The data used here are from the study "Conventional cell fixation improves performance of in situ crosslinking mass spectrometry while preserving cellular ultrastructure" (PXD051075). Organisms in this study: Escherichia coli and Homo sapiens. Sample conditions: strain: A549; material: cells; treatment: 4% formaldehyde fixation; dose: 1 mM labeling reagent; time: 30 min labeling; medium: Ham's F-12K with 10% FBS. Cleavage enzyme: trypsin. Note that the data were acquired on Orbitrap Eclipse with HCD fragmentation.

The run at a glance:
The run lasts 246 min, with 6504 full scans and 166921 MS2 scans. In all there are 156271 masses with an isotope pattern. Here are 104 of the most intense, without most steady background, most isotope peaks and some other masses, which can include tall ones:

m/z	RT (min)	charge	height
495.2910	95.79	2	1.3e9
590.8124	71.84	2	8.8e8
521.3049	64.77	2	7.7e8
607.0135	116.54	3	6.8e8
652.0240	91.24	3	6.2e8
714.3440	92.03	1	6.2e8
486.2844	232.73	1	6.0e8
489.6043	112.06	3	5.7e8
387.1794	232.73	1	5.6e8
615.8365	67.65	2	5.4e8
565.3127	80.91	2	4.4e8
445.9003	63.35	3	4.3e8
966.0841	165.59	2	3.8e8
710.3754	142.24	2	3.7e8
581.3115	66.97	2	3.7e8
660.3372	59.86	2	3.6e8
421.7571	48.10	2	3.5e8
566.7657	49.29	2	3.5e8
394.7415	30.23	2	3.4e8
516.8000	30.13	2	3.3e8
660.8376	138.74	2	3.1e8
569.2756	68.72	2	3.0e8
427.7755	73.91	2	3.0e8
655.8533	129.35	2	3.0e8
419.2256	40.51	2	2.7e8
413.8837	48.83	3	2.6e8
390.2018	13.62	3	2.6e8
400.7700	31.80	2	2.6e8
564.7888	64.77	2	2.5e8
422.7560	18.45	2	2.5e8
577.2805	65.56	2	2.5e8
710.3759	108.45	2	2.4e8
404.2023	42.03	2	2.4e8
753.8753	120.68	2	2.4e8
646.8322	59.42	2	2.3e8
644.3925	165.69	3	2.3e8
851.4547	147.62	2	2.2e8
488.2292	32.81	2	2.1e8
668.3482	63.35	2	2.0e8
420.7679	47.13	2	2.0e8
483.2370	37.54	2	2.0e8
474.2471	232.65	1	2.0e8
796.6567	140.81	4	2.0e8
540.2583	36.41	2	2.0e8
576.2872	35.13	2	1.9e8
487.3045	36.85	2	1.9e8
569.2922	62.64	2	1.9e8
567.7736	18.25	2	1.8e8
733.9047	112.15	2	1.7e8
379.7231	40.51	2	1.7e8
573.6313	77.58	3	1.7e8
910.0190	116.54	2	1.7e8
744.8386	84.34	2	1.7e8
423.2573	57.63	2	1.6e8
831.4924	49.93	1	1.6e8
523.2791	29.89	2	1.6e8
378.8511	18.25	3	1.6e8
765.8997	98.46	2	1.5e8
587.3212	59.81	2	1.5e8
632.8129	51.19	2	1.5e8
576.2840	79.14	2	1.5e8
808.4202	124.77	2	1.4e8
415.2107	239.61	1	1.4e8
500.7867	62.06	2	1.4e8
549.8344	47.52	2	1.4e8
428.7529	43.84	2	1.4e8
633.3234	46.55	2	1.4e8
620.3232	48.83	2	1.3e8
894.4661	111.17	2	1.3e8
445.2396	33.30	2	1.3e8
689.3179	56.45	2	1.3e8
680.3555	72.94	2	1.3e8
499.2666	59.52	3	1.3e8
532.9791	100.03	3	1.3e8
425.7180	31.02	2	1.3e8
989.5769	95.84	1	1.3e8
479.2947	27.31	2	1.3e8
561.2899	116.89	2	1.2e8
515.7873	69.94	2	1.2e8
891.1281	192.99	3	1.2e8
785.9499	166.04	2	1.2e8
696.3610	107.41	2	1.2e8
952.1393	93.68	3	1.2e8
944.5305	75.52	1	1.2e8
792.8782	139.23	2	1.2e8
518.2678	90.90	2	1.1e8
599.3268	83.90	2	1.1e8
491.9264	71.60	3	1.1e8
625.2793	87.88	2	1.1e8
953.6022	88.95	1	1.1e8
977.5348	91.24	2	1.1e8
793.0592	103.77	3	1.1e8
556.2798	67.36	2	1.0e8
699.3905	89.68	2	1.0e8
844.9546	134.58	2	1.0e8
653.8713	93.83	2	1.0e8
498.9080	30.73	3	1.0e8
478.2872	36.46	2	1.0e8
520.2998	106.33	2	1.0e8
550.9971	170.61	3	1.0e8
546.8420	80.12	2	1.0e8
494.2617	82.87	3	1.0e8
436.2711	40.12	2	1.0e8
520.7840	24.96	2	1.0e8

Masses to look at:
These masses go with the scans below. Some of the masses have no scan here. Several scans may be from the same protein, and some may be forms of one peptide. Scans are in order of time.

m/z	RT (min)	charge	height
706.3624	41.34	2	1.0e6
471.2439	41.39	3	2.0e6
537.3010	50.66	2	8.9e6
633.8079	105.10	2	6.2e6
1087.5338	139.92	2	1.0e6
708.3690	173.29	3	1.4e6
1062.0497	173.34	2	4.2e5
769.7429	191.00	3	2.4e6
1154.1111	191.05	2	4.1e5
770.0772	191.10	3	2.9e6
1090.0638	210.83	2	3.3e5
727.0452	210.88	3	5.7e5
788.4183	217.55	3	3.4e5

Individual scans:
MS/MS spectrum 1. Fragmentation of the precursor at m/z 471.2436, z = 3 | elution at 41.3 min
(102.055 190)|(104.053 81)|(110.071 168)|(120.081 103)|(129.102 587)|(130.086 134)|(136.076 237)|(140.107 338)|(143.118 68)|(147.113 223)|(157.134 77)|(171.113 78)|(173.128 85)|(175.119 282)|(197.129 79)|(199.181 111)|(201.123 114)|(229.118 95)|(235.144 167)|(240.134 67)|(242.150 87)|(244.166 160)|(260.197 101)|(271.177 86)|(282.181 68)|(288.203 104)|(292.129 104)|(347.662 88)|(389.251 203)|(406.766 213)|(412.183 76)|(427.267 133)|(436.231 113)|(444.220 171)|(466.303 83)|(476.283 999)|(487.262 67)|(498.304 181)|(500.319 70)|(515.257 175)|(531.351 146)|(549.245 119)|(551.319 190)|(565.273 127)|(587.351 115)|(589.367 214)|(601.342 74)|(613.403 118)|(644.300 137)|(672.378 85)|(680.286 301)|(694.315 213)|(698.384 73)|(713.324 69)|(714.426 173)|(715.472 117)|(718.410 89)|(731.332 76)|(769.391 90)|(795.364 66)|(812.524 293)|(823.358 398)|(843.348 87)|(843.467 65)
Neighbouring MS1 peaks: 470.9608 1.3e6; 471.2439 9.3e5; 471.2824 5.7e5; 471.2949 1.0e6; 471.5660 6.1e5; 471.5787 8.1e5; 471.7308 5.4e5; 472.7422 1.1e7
Proposed sequence: K[Propionyl]NHEEEISTLR (0.75); or something else (0.25)
Source protein: Keratin, type I cytoskeletal 19 (KRT19, P08727) (or a close relative), if the peptide is right
Fragment assignments:
y1	175.119
y2	288.203
y3	389.251
y4	476.283
y5	589.367
y6	718.410
b3	436.231
b4	565.273
b5	694.315
b5^2	347.662
b6	823.358
b6^2	412.183
a1	157.134
a2	271.177
a6	795.364
Imm-E	102.055
Imm-H	110.071

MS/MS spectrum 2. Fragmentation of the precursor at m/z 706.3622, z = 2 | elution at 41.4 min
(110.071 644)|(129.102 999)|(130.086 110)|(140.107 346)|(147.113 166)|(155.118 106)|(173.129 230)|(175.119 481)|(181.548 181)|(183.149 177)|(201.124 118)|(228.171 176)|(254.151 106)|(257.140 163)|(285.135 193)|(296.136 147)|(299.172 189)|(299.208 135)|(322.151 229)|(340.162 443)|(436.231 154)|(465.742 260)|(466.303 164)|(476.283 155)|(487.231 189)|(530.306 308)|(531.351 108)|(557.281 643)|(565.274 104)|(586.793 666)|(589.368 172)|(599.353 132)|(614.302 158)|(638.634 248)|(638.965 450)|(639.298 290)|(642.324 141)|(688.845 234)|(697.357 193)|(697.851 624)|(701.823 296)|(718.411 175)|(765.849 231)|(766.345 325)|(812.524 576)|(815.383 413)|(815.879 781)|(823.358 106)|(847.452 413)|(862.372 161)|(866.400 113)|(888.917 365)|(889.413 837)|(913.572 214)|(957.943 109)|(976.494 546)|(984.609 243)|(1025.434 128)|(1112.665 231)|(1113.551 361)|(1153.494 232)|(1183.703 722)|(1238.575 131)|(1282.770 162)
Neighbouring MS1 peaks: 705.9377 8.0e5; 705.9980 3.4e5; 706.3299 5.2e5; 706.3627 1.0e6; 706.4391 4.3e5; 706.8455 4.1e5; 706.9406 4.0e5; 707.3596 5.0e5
Proposed sequence: K[Propionyl]NHEEEISTLR (0.80); or something else (0.20)
Source protein: Keratin, type I cytoskeletal 19 (KRT19, P08727) (or a close relative), if the peptide is right
Fragment assignments:
y1	175.119
y4	476.283
y5	589.368
y6	718.411
y7	847.452
y8	976.494
y9	1113.551
y9^2	557.281
y10^2	614.302
b2	299.172
b3	436.231
b4	565.274
b6	823.358
precursor-H2O^2	697.357
precursor-NH3^2	697.851
Imm-H	110.071

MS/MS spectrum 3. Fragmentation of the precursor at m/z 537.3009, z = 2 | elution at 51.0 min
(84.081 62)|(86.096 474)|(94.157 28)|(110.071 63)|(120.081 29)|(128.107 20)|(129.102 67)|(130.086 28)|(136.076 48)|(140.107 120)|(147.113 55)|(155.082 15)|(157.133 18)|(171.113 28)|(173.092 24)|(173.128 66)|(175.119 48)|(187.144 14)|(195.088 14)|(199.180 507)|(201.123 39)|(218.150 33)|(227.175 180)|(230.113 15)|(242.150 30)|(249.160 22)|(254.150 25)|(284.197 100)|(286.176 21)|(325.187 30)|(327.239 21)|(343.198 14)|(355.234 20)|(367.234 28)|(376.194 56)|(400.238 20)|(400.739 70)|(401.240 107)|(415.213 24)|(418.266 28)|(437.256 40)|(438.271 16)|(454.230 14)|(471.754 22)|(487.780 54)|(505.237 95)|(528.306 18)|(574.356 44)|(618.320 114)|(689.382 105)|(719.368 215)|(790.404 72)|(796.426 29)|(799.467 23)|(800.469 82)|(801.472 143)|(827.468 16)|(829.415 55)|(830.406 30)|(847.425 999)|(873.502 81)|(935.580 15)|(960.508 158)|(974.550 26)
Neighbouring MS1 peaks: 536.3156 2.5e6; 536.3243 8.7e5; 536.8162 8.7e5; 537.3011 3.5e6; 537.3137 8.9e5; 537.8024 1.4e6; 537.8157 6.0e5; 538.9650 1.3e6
Proposed sequence: ILGATIENSR (0.99)
Source protein: Keratin, type I cytoskeletal 19 (KRT19, P08727) (or a close relative)
Fragment assignments:
y1	175.119
y3	376.194
y4	505.237
y5	618.320
y6	719.368
y7	790.404
y8	847.425
y9	960.508
b2	227.175
b3	284.197
b4	355.234
y8-H2O	829.415
y8-NH3	830.406
y8-H2O^2	415.213
y9-H2O^2	471.754
b5-H2O	438.271
a2	199.180
a4	327.239
AT-H2O internal	155.082
LG internal	171.113
AT internal	173.092
GAT internal	230.113
LGA internal	242.150
ATI internal	286.176
LGAT internal	343.198
Imm-L/I	86.096

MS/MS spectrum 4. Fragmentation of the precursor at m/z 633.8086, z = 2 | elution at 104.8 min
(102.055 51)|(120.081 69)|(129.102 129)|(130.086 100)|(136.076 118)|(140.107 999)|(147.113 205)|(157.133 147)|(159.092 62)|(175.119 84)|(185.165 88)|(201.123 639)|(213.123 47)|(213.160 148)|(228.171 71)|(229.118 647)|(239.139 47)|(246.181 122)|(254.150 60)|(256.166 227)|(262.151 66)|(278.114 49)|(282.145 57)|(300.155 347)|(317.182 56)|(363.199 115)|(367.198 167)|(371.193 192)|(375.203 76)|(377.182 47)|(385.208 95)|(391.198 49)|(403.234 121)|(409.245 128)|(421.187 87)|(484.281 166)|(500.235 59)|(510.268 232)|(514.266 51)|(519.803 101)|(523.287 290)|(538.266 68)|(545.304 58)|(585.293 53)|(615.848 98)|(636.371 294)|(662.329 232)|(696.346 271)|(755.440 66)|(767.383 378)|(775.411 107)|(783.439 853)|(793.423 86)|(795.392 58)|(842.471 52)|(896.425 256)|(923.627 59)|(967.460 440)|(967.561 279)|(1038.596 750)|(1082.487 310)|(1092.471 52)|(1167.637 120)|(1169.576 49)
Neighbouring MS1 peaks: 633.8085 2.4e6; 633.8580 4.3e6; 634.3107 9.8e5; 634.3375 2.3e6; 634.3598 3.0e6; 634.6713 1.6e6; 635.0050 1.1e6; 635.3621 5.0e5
Proposed sequence: K[Propionyl]DAEAWFTSR (0.80); or [Propionyl]-KDAEAWFTSR (0.10)
Source protein: Keratin, type I cytoskeletal 19 (KRT19, P08727) (or a close relative)
Fragment assignments (top candidate):
y1	175.119
y2	262.151
y3	363.199
y4	510.268
y5	696.346
y6	767.383
y7	896.425
y8	967.460
y9	1082.487
b2	300.155
b3	371.193
b4	500.235
b2-H2O	282.145
a1	157.133
Imm-E	102.055
Imm-F	120.081
Imm-W	159.092

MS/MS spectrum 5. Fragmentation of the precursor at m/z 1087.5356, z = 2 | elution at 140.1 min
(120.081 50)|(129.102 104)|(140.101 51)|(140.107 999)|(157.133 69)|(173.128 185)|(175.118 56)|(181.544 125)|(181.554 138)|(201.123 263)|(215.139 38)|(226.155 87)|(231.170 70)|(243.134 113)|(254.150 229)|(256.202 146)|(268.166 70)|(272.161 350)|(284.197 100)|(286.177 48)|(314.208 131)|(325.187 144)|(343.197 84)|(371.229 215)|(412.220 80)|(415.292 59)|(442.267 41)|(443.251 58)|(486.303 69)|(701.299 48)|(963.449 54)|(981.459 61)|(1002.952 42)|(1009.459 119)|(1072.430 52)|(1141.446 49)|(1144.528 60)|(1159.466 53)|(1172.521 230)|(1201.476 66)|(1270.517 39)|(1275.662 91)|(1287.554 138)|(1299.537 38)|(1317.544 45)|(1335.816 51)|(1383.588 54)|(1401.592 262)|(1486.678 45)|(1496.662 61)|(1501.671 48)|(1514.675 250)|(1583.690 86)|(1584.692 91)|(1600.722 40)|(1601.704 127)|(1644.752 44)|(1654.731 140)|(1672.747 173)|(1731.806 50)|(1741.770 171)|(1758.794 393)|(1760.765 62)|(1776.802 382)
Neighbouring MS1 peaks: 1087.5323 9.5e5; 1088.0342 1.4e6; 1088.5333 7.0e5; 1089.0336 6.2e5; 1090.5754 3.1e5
Proposed sequence: SLLEGQEDHYNNLSASK[Carbamidomethyl]VL (0.40); or something else (0.60)
Source protein: Keratin, type I cytoskeletal 19 (KRT19, P08727) (or a close relative), if the peptide is right
Fragment assignments:
y2	231.170
b2	201.123
b3	314.208
b4	443.251
b9	1009.459
b10	1172.521
b14	1600.722
b16	1758.794
b12-NH3	1383.588
b13-NH3	1496.662
b14-NH3	1583.690
b15-NH3	1654.731
b16-NH3	1741.770
b17-H2O^2	963.449
a2	173.128
a9	981.459
a10	1144.528
LSA-H2O internal	254.150
LSA internal	272.161
b14-NH3 isotope	1584.692

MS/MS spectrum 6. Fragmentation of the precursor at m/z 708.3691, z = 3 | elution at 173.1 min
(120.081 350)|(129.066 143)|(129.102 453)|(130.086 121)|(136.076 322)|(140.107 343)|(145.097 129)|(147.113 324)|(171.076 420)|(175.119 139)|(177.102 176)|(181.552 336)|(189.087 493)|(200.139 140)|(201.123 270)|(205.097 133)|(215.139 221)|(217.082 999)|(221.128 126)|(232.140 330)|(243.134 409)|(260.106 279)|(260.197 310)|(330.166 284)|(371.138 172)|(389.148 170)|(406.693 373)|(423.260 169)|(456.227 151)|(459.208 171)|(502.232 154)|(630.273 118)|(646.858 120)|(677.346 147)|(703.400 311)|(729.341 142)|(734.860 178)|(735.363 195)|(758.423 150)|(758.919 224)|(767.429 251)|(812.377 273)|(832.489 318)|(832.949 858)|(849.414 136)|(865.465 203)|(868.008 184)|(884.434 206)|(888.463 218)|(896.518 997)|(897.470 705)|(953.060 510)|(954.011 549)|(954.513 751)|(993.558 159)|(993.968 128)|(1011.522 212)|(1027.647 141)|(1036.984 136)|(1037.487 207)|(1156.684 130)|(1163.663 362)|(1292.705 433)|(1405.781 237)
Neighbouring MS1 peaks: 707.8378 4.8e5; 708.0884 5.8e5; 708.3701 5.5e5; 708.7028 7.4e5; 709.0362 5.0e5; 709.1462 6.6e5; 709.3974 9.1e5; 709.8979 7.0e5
Proposed sequence: TDLEMQIEGLKEELAYLK (0.99)
Source protein: Keratin, type I cytoskeletal 19 (KRT19, P08727) (or a close relative)
Fragment assignments:
y1	147.113
y2	260.197
y3	423.260
y7	865.465
y8	993.558
y10	1163.663
y11	1292.705
y11^2	646.858
y12	1405.781
y12^2	703.400
y13^2	767.429
y14^2	832.949
y15^2	897.470
y16^2	954.011
y17^2	1011.522
b2	217.082
b3	330.166
b4	459.208
y1-H2O	129.102
y1-NH3	130.086
y13-H2O^2	758.423
y13-NH3^2	758.919
y15-H2O^2	888.463
a2	189.087
LE-CO internal	215.139
LE internal	243.134
MQ internal	260.106
EMQ-H2O internal	371.138
EMQ internal	389.148
LEMQ internal	502.232
Imm-Y	136.076
y16^2 isotope	954.513

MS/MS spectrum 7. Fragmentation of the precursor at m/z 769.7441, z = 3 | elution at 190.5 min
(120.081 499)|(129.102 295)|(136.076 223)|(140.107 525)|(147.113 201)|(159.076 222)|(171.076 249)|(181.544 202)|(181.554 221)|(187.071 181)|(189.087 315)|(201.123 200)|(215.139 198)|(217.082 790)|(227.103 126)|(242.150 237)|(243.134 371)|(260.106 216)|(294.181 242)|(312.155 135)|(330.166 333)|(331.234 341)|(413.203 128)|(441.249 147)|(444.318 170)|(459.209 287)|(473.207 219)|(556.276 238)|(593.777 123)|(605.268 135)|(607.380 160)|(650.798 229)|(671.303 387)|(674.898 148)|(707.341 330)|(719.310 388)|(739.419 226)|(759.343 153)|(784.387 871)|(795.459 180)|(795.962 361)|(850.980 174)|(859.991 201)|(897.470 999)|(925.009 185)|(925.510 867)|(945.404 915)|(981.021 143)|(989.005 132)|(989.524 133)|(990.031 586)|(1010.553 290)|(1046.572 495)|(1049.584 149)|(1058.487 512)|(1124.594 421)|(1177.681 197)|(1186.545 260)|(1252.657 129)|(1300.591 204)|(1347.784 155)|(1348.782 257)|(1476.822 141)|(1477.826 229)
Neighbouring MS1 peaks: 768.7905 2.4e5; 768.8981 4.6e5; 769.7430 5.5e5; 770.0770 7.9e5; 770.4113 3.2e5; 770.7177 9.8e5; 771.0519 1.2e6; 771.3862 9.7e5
Compared with scan 6, this peptide measures about 184.12 Da heavier. Recurring here: scan 6's b2, b3, b4 and y1. Moved by the same mass: that scan's y2 to 444.318 (y3 here), y3 to 607.380 (y4 here), y7 to 1049.584 (y8 here), y8 to 1177.681 (y9 here), y10 to 1347.784 (y11 here).
Proposed sequence: TDLEMQIEGLKEELAYLK[Propionyl]K (0.90)
Source protein: Keratin, type I cytoskeletal 19 (KRT19, P08727) (or a close relative)
Fragment assignments:
y1	147.113
y2	331.234
y3	444.318
y4	607.380
y8	1049.584
y9	1177.681
y11	1347.784
y12	1476.822
y13^2	795.459
y15^2	925.009
y16^2	989.524
b2	217.082
b3	330.166
b4	459.209
b17^2	989.005
y1-H2O	129.102
y14-NH3^2	850.980
y16-NH3^2	981.021
b3-H2O	312.155
a2	189.087
Imm-Y	136.076
y12 isotope	1477.826

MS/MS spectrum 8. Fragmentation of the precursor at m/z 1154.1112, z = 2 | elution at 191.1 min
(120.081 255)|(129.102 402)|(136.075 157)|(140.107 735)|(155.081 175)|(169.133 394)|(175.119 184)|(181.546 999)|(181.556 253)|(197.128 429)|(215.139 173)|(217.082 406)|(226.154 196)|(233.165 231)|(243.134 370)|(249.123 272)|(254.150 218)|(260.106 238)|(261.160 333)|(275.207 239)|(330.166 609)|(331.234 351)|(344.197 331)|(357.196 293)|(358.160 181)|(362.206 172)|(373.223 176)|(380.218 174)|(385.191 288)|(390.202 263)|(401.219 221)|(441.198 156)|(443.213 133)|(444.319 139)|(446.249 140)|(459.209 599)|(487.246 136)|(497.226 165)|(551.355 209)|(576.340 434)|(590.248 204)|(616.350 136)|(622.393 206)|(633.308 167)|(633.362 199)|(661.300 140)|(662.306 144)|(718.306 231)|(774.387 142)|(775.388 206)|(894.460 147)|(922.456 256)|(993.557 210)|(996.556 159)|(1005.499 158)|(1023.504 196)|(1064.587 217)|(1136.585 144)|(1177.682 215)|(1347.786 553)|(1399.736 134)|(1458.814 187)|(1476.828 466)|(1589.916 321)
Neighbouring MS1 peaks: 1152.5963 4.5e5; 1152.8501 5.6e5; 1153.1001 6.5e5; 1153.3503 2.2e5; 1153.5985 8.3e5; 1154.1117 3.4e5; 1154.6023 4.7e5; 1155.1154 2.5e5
The same neutral mass as scan 7, in a different charge state. A modification may sit on another residue here, which would move the fragments between the two sites. Shared peaks include that scan's b2, b3, b4, y9, y11 and y12.
Proposed sequence: TDLEMQIEGLK[Propionyl]EELAYLKK (0.90)
Source protein: Keratin, type I cytoskeletal 19 (KRT19, P08727) (or a close relative)
Fragment assignments:
y2	275.207
y4	551.355
y5	622.393
y8	993.557
y9	1177.682
y11	1347.786
y12	1476.828
y13	1589.916
b2	217.082
b3	330.166
b4	459.209
b5	590.248
b6	718.306
y1-H2O	129.102
y12-H2O	1458.814
b4-H2O	441.198
DLE internal	358.160
K[Propionyl]EE internal	443.213
Imm-Y	136.075

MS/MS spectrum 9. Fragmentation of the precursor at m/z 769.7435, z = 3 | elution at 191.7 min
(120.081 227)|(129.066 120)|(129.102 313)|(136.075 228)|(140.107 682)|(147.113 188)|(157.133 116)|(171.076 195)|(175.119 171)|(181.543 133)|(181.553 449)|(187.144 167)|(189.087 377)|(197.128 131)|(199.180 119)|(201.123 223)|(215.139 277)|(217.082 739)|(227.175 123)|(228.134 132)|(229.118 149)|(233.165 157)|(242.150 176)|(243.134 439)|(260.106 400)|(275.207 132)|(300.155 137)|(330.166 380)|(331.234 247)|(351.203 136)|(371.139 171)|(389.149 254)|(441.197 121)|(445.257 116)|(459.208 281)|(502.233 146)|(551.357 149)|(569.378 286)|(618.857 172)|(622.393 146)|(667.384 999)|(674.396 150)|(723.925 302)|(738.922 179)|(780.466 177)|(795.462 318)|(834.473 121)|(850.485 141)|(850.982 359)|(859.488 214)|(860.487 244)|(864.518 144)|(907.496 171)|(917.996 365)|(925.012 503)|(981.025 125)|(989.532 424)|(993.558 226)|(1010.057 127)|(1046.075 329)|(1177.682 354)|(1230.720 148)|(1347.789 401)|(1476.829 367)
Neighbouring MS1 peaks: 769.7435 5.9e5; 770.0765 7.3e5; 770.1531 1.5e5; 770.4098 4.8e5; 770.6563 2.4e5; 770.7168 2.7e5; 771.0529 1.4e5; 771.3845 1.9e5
Same neutral mass as scan 8, at another charge. Recurring here: that scan's b4, y2, y4, y5, y8, y9, y11 and y12.
Proposed sequence: TDLEMQIEGLK[Propionyl]EELAYLKK (0.90)
Source protein: Keratin, type I cytoskeletal 19 (KRT19, P08727) (or a close relative)
Fragment assignments:
y1	147.113
y2	275.207
y4	551.357
y5	622.393
y7	864.518
y8	993.558
y9	1177.682
y11	1347.789
y11^2	674.396
y12	1476.829
y12^2	738.922
y13^2	795.462
y14^2	859.488
y15^2	925.012
y16^2	989.532
y17^2	1046.075
b2	217.082
b3	330.166
b4	459.208
y1-H2O	129.102
y14-H2O^2	850.485
y14-NH3^2	850.982
y16-NH3^2	981.025
b4-H2O	441.197
a2	189.087
DL-CO internal	201.123
LE-CO internal	215.139
DL internal	229.118
QI internal	242.150
LE internal	243.134
MQ internal	260.106
IEG internal	300.155
EMQ-H2O internal	371.139
EMQ internal	389.149
LEMQ internal	502.233
Imm-Y	136.075

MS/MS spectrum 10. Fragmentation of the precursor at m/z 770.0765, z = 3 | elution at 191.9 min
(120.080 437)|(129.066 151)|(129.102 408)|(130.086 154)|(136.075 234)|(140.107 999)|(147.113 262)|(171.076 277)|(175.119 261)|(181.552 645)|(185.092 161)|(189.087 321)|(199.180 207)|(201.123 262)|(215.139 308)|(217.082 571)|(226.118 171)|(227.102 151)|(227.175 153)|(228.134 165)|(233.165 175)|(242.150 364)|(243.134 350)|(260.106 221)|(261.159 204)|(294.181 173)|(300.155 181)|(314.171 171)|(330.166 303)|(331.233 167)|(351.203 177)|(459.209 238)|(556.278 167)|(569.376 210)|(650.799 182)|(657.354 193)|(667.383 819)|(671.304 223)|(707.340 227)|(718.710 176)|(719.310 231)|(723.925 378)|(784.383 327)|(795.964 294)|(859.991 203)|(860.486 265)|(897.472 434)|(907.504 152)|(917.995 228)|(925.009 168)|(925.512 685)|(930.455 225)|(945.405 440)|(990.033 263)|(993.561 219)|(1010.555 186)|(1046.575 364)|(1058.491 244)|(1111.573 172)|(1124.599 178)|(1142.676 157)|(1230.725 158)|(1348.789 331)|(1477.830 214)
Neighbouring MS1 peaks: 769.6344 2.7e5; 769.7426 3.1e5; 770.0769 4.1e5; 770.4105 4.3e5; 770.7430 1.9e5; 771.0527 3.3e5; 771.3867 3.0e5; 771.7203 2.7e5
Relative to scan 7, this peptide measures about 1.00 Da heavier. The peaks in common include that scan's b2, b3, b4 and y1. Shifted by that mass, divided by the ion's charge: scan 7's y11 to 1348.789, y12 to 1477.830, y13^2 to 795.964, y15^2 to 925.512, y16^2 to 990.033.
Proposed sequence: TDLEMQIEGLK[Carbamidomethyl]EELAYLKK (0.70); or something else (0.30)
Source protein: Keratin, type I cytoskeletal 19 (KRT19, P08727) (or a close relative), if the peptide is right
Fragment assignments:
y1	147.113
y8	993.561
y11	1348.789
y12	1477.830
y13^2	795.964
y14^2	859.991
y15^2	925.512
y16^2	990.033
y17^2	1046.575
b2	217.082
b3	330.166
b4	459.209
y1-H2O	129.102
y1-NH3	130.086
a2	189.087
IEG internal	300.155
ELA internal	314.171
Imm-Y	136.075
y14^2 isotope	860.486

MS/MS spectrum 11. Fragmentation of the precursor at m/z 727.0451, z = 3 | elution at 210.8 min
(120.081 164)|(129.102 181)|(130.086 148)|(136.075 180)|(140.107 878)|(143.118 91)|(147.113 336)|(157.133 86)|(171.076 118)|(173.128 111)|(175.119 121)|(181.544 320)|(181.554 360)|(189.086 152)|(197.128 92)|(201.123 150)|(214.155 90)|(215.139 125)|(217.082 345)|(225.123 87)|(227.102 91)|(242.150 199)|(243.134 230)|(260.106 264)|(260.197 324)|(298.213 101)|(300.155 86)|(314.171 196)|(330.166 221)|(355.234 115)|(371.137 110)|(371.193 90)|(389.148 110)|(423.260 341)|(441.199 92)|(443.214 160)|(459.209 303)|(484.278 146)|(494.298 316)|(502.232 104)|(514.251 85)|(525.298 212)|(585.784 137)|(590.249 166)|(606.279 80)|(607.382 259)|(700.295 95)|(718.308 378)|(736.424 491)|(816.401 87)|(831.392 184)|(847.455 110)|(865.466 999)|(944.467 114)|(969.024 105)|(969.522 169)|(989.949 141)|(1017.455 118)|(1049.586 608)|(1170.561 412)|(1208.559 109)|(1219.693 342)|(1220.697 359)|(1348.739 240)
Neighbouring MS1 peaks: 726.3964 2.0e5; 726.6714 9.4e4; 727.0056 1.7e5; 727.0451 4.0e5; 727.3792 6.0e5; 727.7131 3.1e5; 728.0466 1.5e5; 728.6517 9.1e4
Relative to scan 6, this peptide measures about 56.03 Da heavier. The peaks in common include scan 6's b2, b3, b4, y1, y2, y3 and y7. Moved by the same mass: that scan's y8 to 1049.586, y10 to 1219.693, y11 to 1348.739.
Proposed sequence: TDLEMQIEGLK[Propionyl]EELAYLK (0.90)
Source protein: Keratin, type I cytoskeletal 19 (KRT19, P08727) (or a close relative)
Fragment assignments:
y1	147.113
y2	260.197
y3	423.260
y4	494.298
y5	607.382
y6	736.424
y7	865.466
y8	1049.586
y8^2	525.298
y10	1219.693
y11	1348.739
b2	217.082
b3	330.166
b4	459.209
b5	590.249
b6	718.308
b7	831.392
b9	1017.455
y1-H2O	129.102
y1-NH3	130.086
y7-H2O	847.455
b4-H2O	441.199
b6-H2O	700.295
a2	189.086
QI-CO internal	214.155
LE-CO internal	215.139
LE-H2O internal	225.123
QI internal	242.150
LE internal	243.134
MQ internal	260.106
LK[Propionyl] internal	298.213
IEG internal	300.155
K[Propionyl]E internal	314.171
GLK[Propionyl] internal	355.234
EMQ-H2O internal	371.137
QIE internal	371.193
EMQ internal	389.148
K[Propionyl]EE internal	443.214
EGLK[Propionyl] internal	484.278
LEMQ internal	502.232
Imm-Y	136.075
y10 isotope	1220.697

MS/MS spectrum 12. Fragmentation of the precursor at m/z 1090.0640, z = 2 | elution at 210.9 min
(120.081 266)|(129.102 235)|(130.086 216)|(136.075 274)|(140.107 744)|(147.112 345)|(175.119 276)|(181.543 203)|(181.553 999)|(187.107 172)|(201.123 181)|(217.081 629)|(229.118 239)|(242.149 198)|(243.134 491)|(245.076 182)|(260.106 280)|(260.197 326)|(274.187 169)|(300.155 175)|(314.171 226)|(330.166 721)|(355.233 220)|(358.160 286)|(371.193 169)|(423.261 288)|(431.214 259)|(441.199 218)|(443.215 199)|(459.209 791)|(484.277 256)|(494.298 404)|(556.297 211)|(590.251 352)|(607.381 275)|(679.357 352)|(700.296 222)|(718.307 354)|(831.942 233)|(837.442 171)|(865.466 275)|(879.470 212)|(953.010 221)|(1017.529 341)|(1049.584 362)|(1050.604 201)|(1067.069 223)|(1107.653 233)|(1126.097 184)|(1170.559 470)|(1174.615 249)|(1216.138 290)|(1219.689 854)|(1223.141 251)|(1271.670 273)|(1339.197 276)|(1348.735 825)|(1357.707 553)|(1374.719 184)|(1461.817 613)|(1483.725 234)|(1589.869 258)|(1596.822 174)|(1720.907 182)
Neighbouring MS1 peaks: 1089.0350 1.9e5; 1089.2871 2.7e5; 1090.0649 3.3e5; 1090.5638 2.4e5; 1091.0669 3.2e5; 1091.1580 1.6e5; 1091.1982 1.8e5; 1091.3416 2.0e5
The same neutral mass as scan 11, in a different charge state and at about the same time. Shared peaks include scan 11's y2, y3, y4, y5, y7, y8, y10 and y11.
Proposed sequence: TDLEMQIEGLK[Propionyl]EELAYLK (0.90)
Source protein: Keratin, type I cytoskeletal 19 (KRT19, P08727) (or a close relative)
Fragment assignments:
y1	147.112
y2	260.197
y3	423.261
y4	494.298
y5	607.381
y7	865.466
y8	1049.584
y10	1219.689
y11	1348.735
y12	1461.817
y13	1589.869
y14	1720.907
b2	217.081
b3	330.166
b4	459.209
b5	590.251
b6	718.307
y1-H2O	129.102
y1-NH3	130.086
b4-H2O	441.199
b6-H2O	700.296
a4	431.214
DL-CO internal	201.123
DL internal	229.118
QI internal	242.149
LE internal	243.134
MQ internal	260.106
IEG internal	300.155
K[Propionyl]E internal	314.171
GLK[Propionyl] internal	355.233
DLE internal	358.160
QIE internal	371.193
K[Propionyl]EE internal	443.215
EGLK[Propionyl] internal	484.277
LK[Propionyl]EE internal	556.297
Imm-Y	136.075

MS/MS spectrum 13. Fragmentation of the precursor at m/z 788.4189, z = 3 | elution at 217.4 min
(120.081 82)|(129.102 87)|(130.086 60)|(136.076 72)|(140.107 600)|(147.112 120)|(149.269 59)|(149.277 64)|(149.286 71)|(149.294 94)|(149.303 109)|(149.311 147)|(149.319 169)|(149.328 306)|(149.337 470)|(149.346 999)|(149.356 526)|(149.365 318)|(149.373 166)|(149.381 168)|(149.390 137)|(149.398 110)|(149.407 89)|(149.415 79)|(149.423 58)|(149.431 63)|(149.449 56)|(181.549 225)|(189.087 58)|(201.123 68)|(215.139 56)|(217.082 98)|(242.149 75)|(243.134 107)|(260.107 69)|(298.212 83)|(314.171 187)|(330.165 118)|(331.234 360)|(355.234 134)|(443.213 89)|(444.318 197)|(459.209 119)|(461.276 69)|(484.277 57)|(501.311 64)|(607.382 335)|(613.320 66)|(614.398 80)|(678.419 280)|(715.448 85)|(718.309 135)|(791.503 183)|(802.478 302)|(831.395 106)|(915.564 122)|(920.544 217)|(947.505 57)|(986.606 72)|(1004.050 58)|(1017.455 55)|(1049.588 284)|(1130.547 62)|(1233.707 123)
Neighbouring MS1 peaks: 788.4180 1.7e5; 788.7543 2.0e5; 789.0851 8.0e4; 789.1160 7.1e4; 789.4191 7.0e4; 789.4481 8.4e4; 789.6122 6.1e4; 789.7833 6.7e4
Relative to scan 7, the neutral mass is about 56.02 Da heavier. Shared peaks include scan 7's b2, b3, b4, y1, y2, y3, y4 and y8. Shifted by that mass: that scan's y9 to 1233.707.
Proposed sequence: TDLEMQIEGLK[Propionyl]EELAYLK[Propionyl]K (0.90)
Source protein: Keratin, type I cytoskeletal 19 (KRT19, P08727) (or a close relative)
Fragment assignments:
y1	147.112
y2	331.234
y3	444.318
y4	607.382
y5	678.419
y6	791.503
y7	920.544
y8	1049.588
y9	1233.707
b2	217.082
b3	330.165
b4	459.209
b6	718.309
b7	831.395
b9	1017.455
b10	1130.547
y1-H2O	129.102
y1-NH3	130.086
a2	189.087
ELA internal	314.171
GLK[Propionyl] internal	355.234
K[Propionyl]EE internal	443.213
YLK[Propionyl] internal	461.276
EGLK[Propionyl] internal	484.277
Imm-Y	136.076

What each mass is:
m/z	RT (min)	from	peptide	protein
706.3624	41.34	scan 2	K[Propionyl]NHEEEISTLR (uncertain)	KRT19 (or a close relative), if the peptide is right
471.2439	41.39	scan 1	K[Propionyl]NHEEEISTLR (uncertain)	KRT19 (or a close relative), if the peptide is right
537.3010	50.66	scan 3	ILGATIENSR	KRT19 (or a close relative)
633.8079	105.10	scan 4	K[Propionyl]DAEAWFTSR (site uncertain)	KRT19 (or a close relative)
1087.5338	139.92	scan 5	SLLEGQEDHYNNLSASK[Carbamidomethyl]VL (only a guess)	KRT19 (or a close relative), if the peptide is right
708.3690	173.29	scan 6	TDLEMQIEGLKEELAYLK	KRT19 (or a close relative)
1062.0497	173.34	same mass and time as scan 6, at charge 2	TDLEMQIEGLKEELAYLK	KRT19 (or a close relative)
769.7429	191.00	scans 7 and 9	TDLEMQIEGLKEELAYLK[Propionyl]K	KRT19 (or a close relative)
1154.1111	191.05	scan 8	TDLEMQIEGLK[Propionyl]EELAYLKK	KRT19 (or a close relative)
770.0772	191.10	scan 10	TDLEMQIEGLK[Carbamidomethyl]EELAYLKK (uncertain)	KRT19 (or a close relative), if the peptide is right
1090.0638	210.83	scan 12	TDLEMQIEGLK[Propionyl]EELAYLK	KRT19 (or a close relative)
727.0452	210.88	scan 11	TDLEMQIEGLK[Propionyl]EELAYLK	KRT19 (or a close relative)
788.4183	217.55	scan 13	TDLEMQIEGLK[Propionyl]EELAYLK[Propionyl]K	KRT19 (or a close relative)

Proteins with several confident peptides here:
- Scans 3, 4, 6, 7, 8, 9, 11, 12 and 13: 4 peptides of Keratin, type I cytoskeletal 19 (KRT19, P08727). These scans cover residues 141-150, 198-216 and 265-274 of its 400 residues. Scans 1, 2, 5 and 10 may belong here too.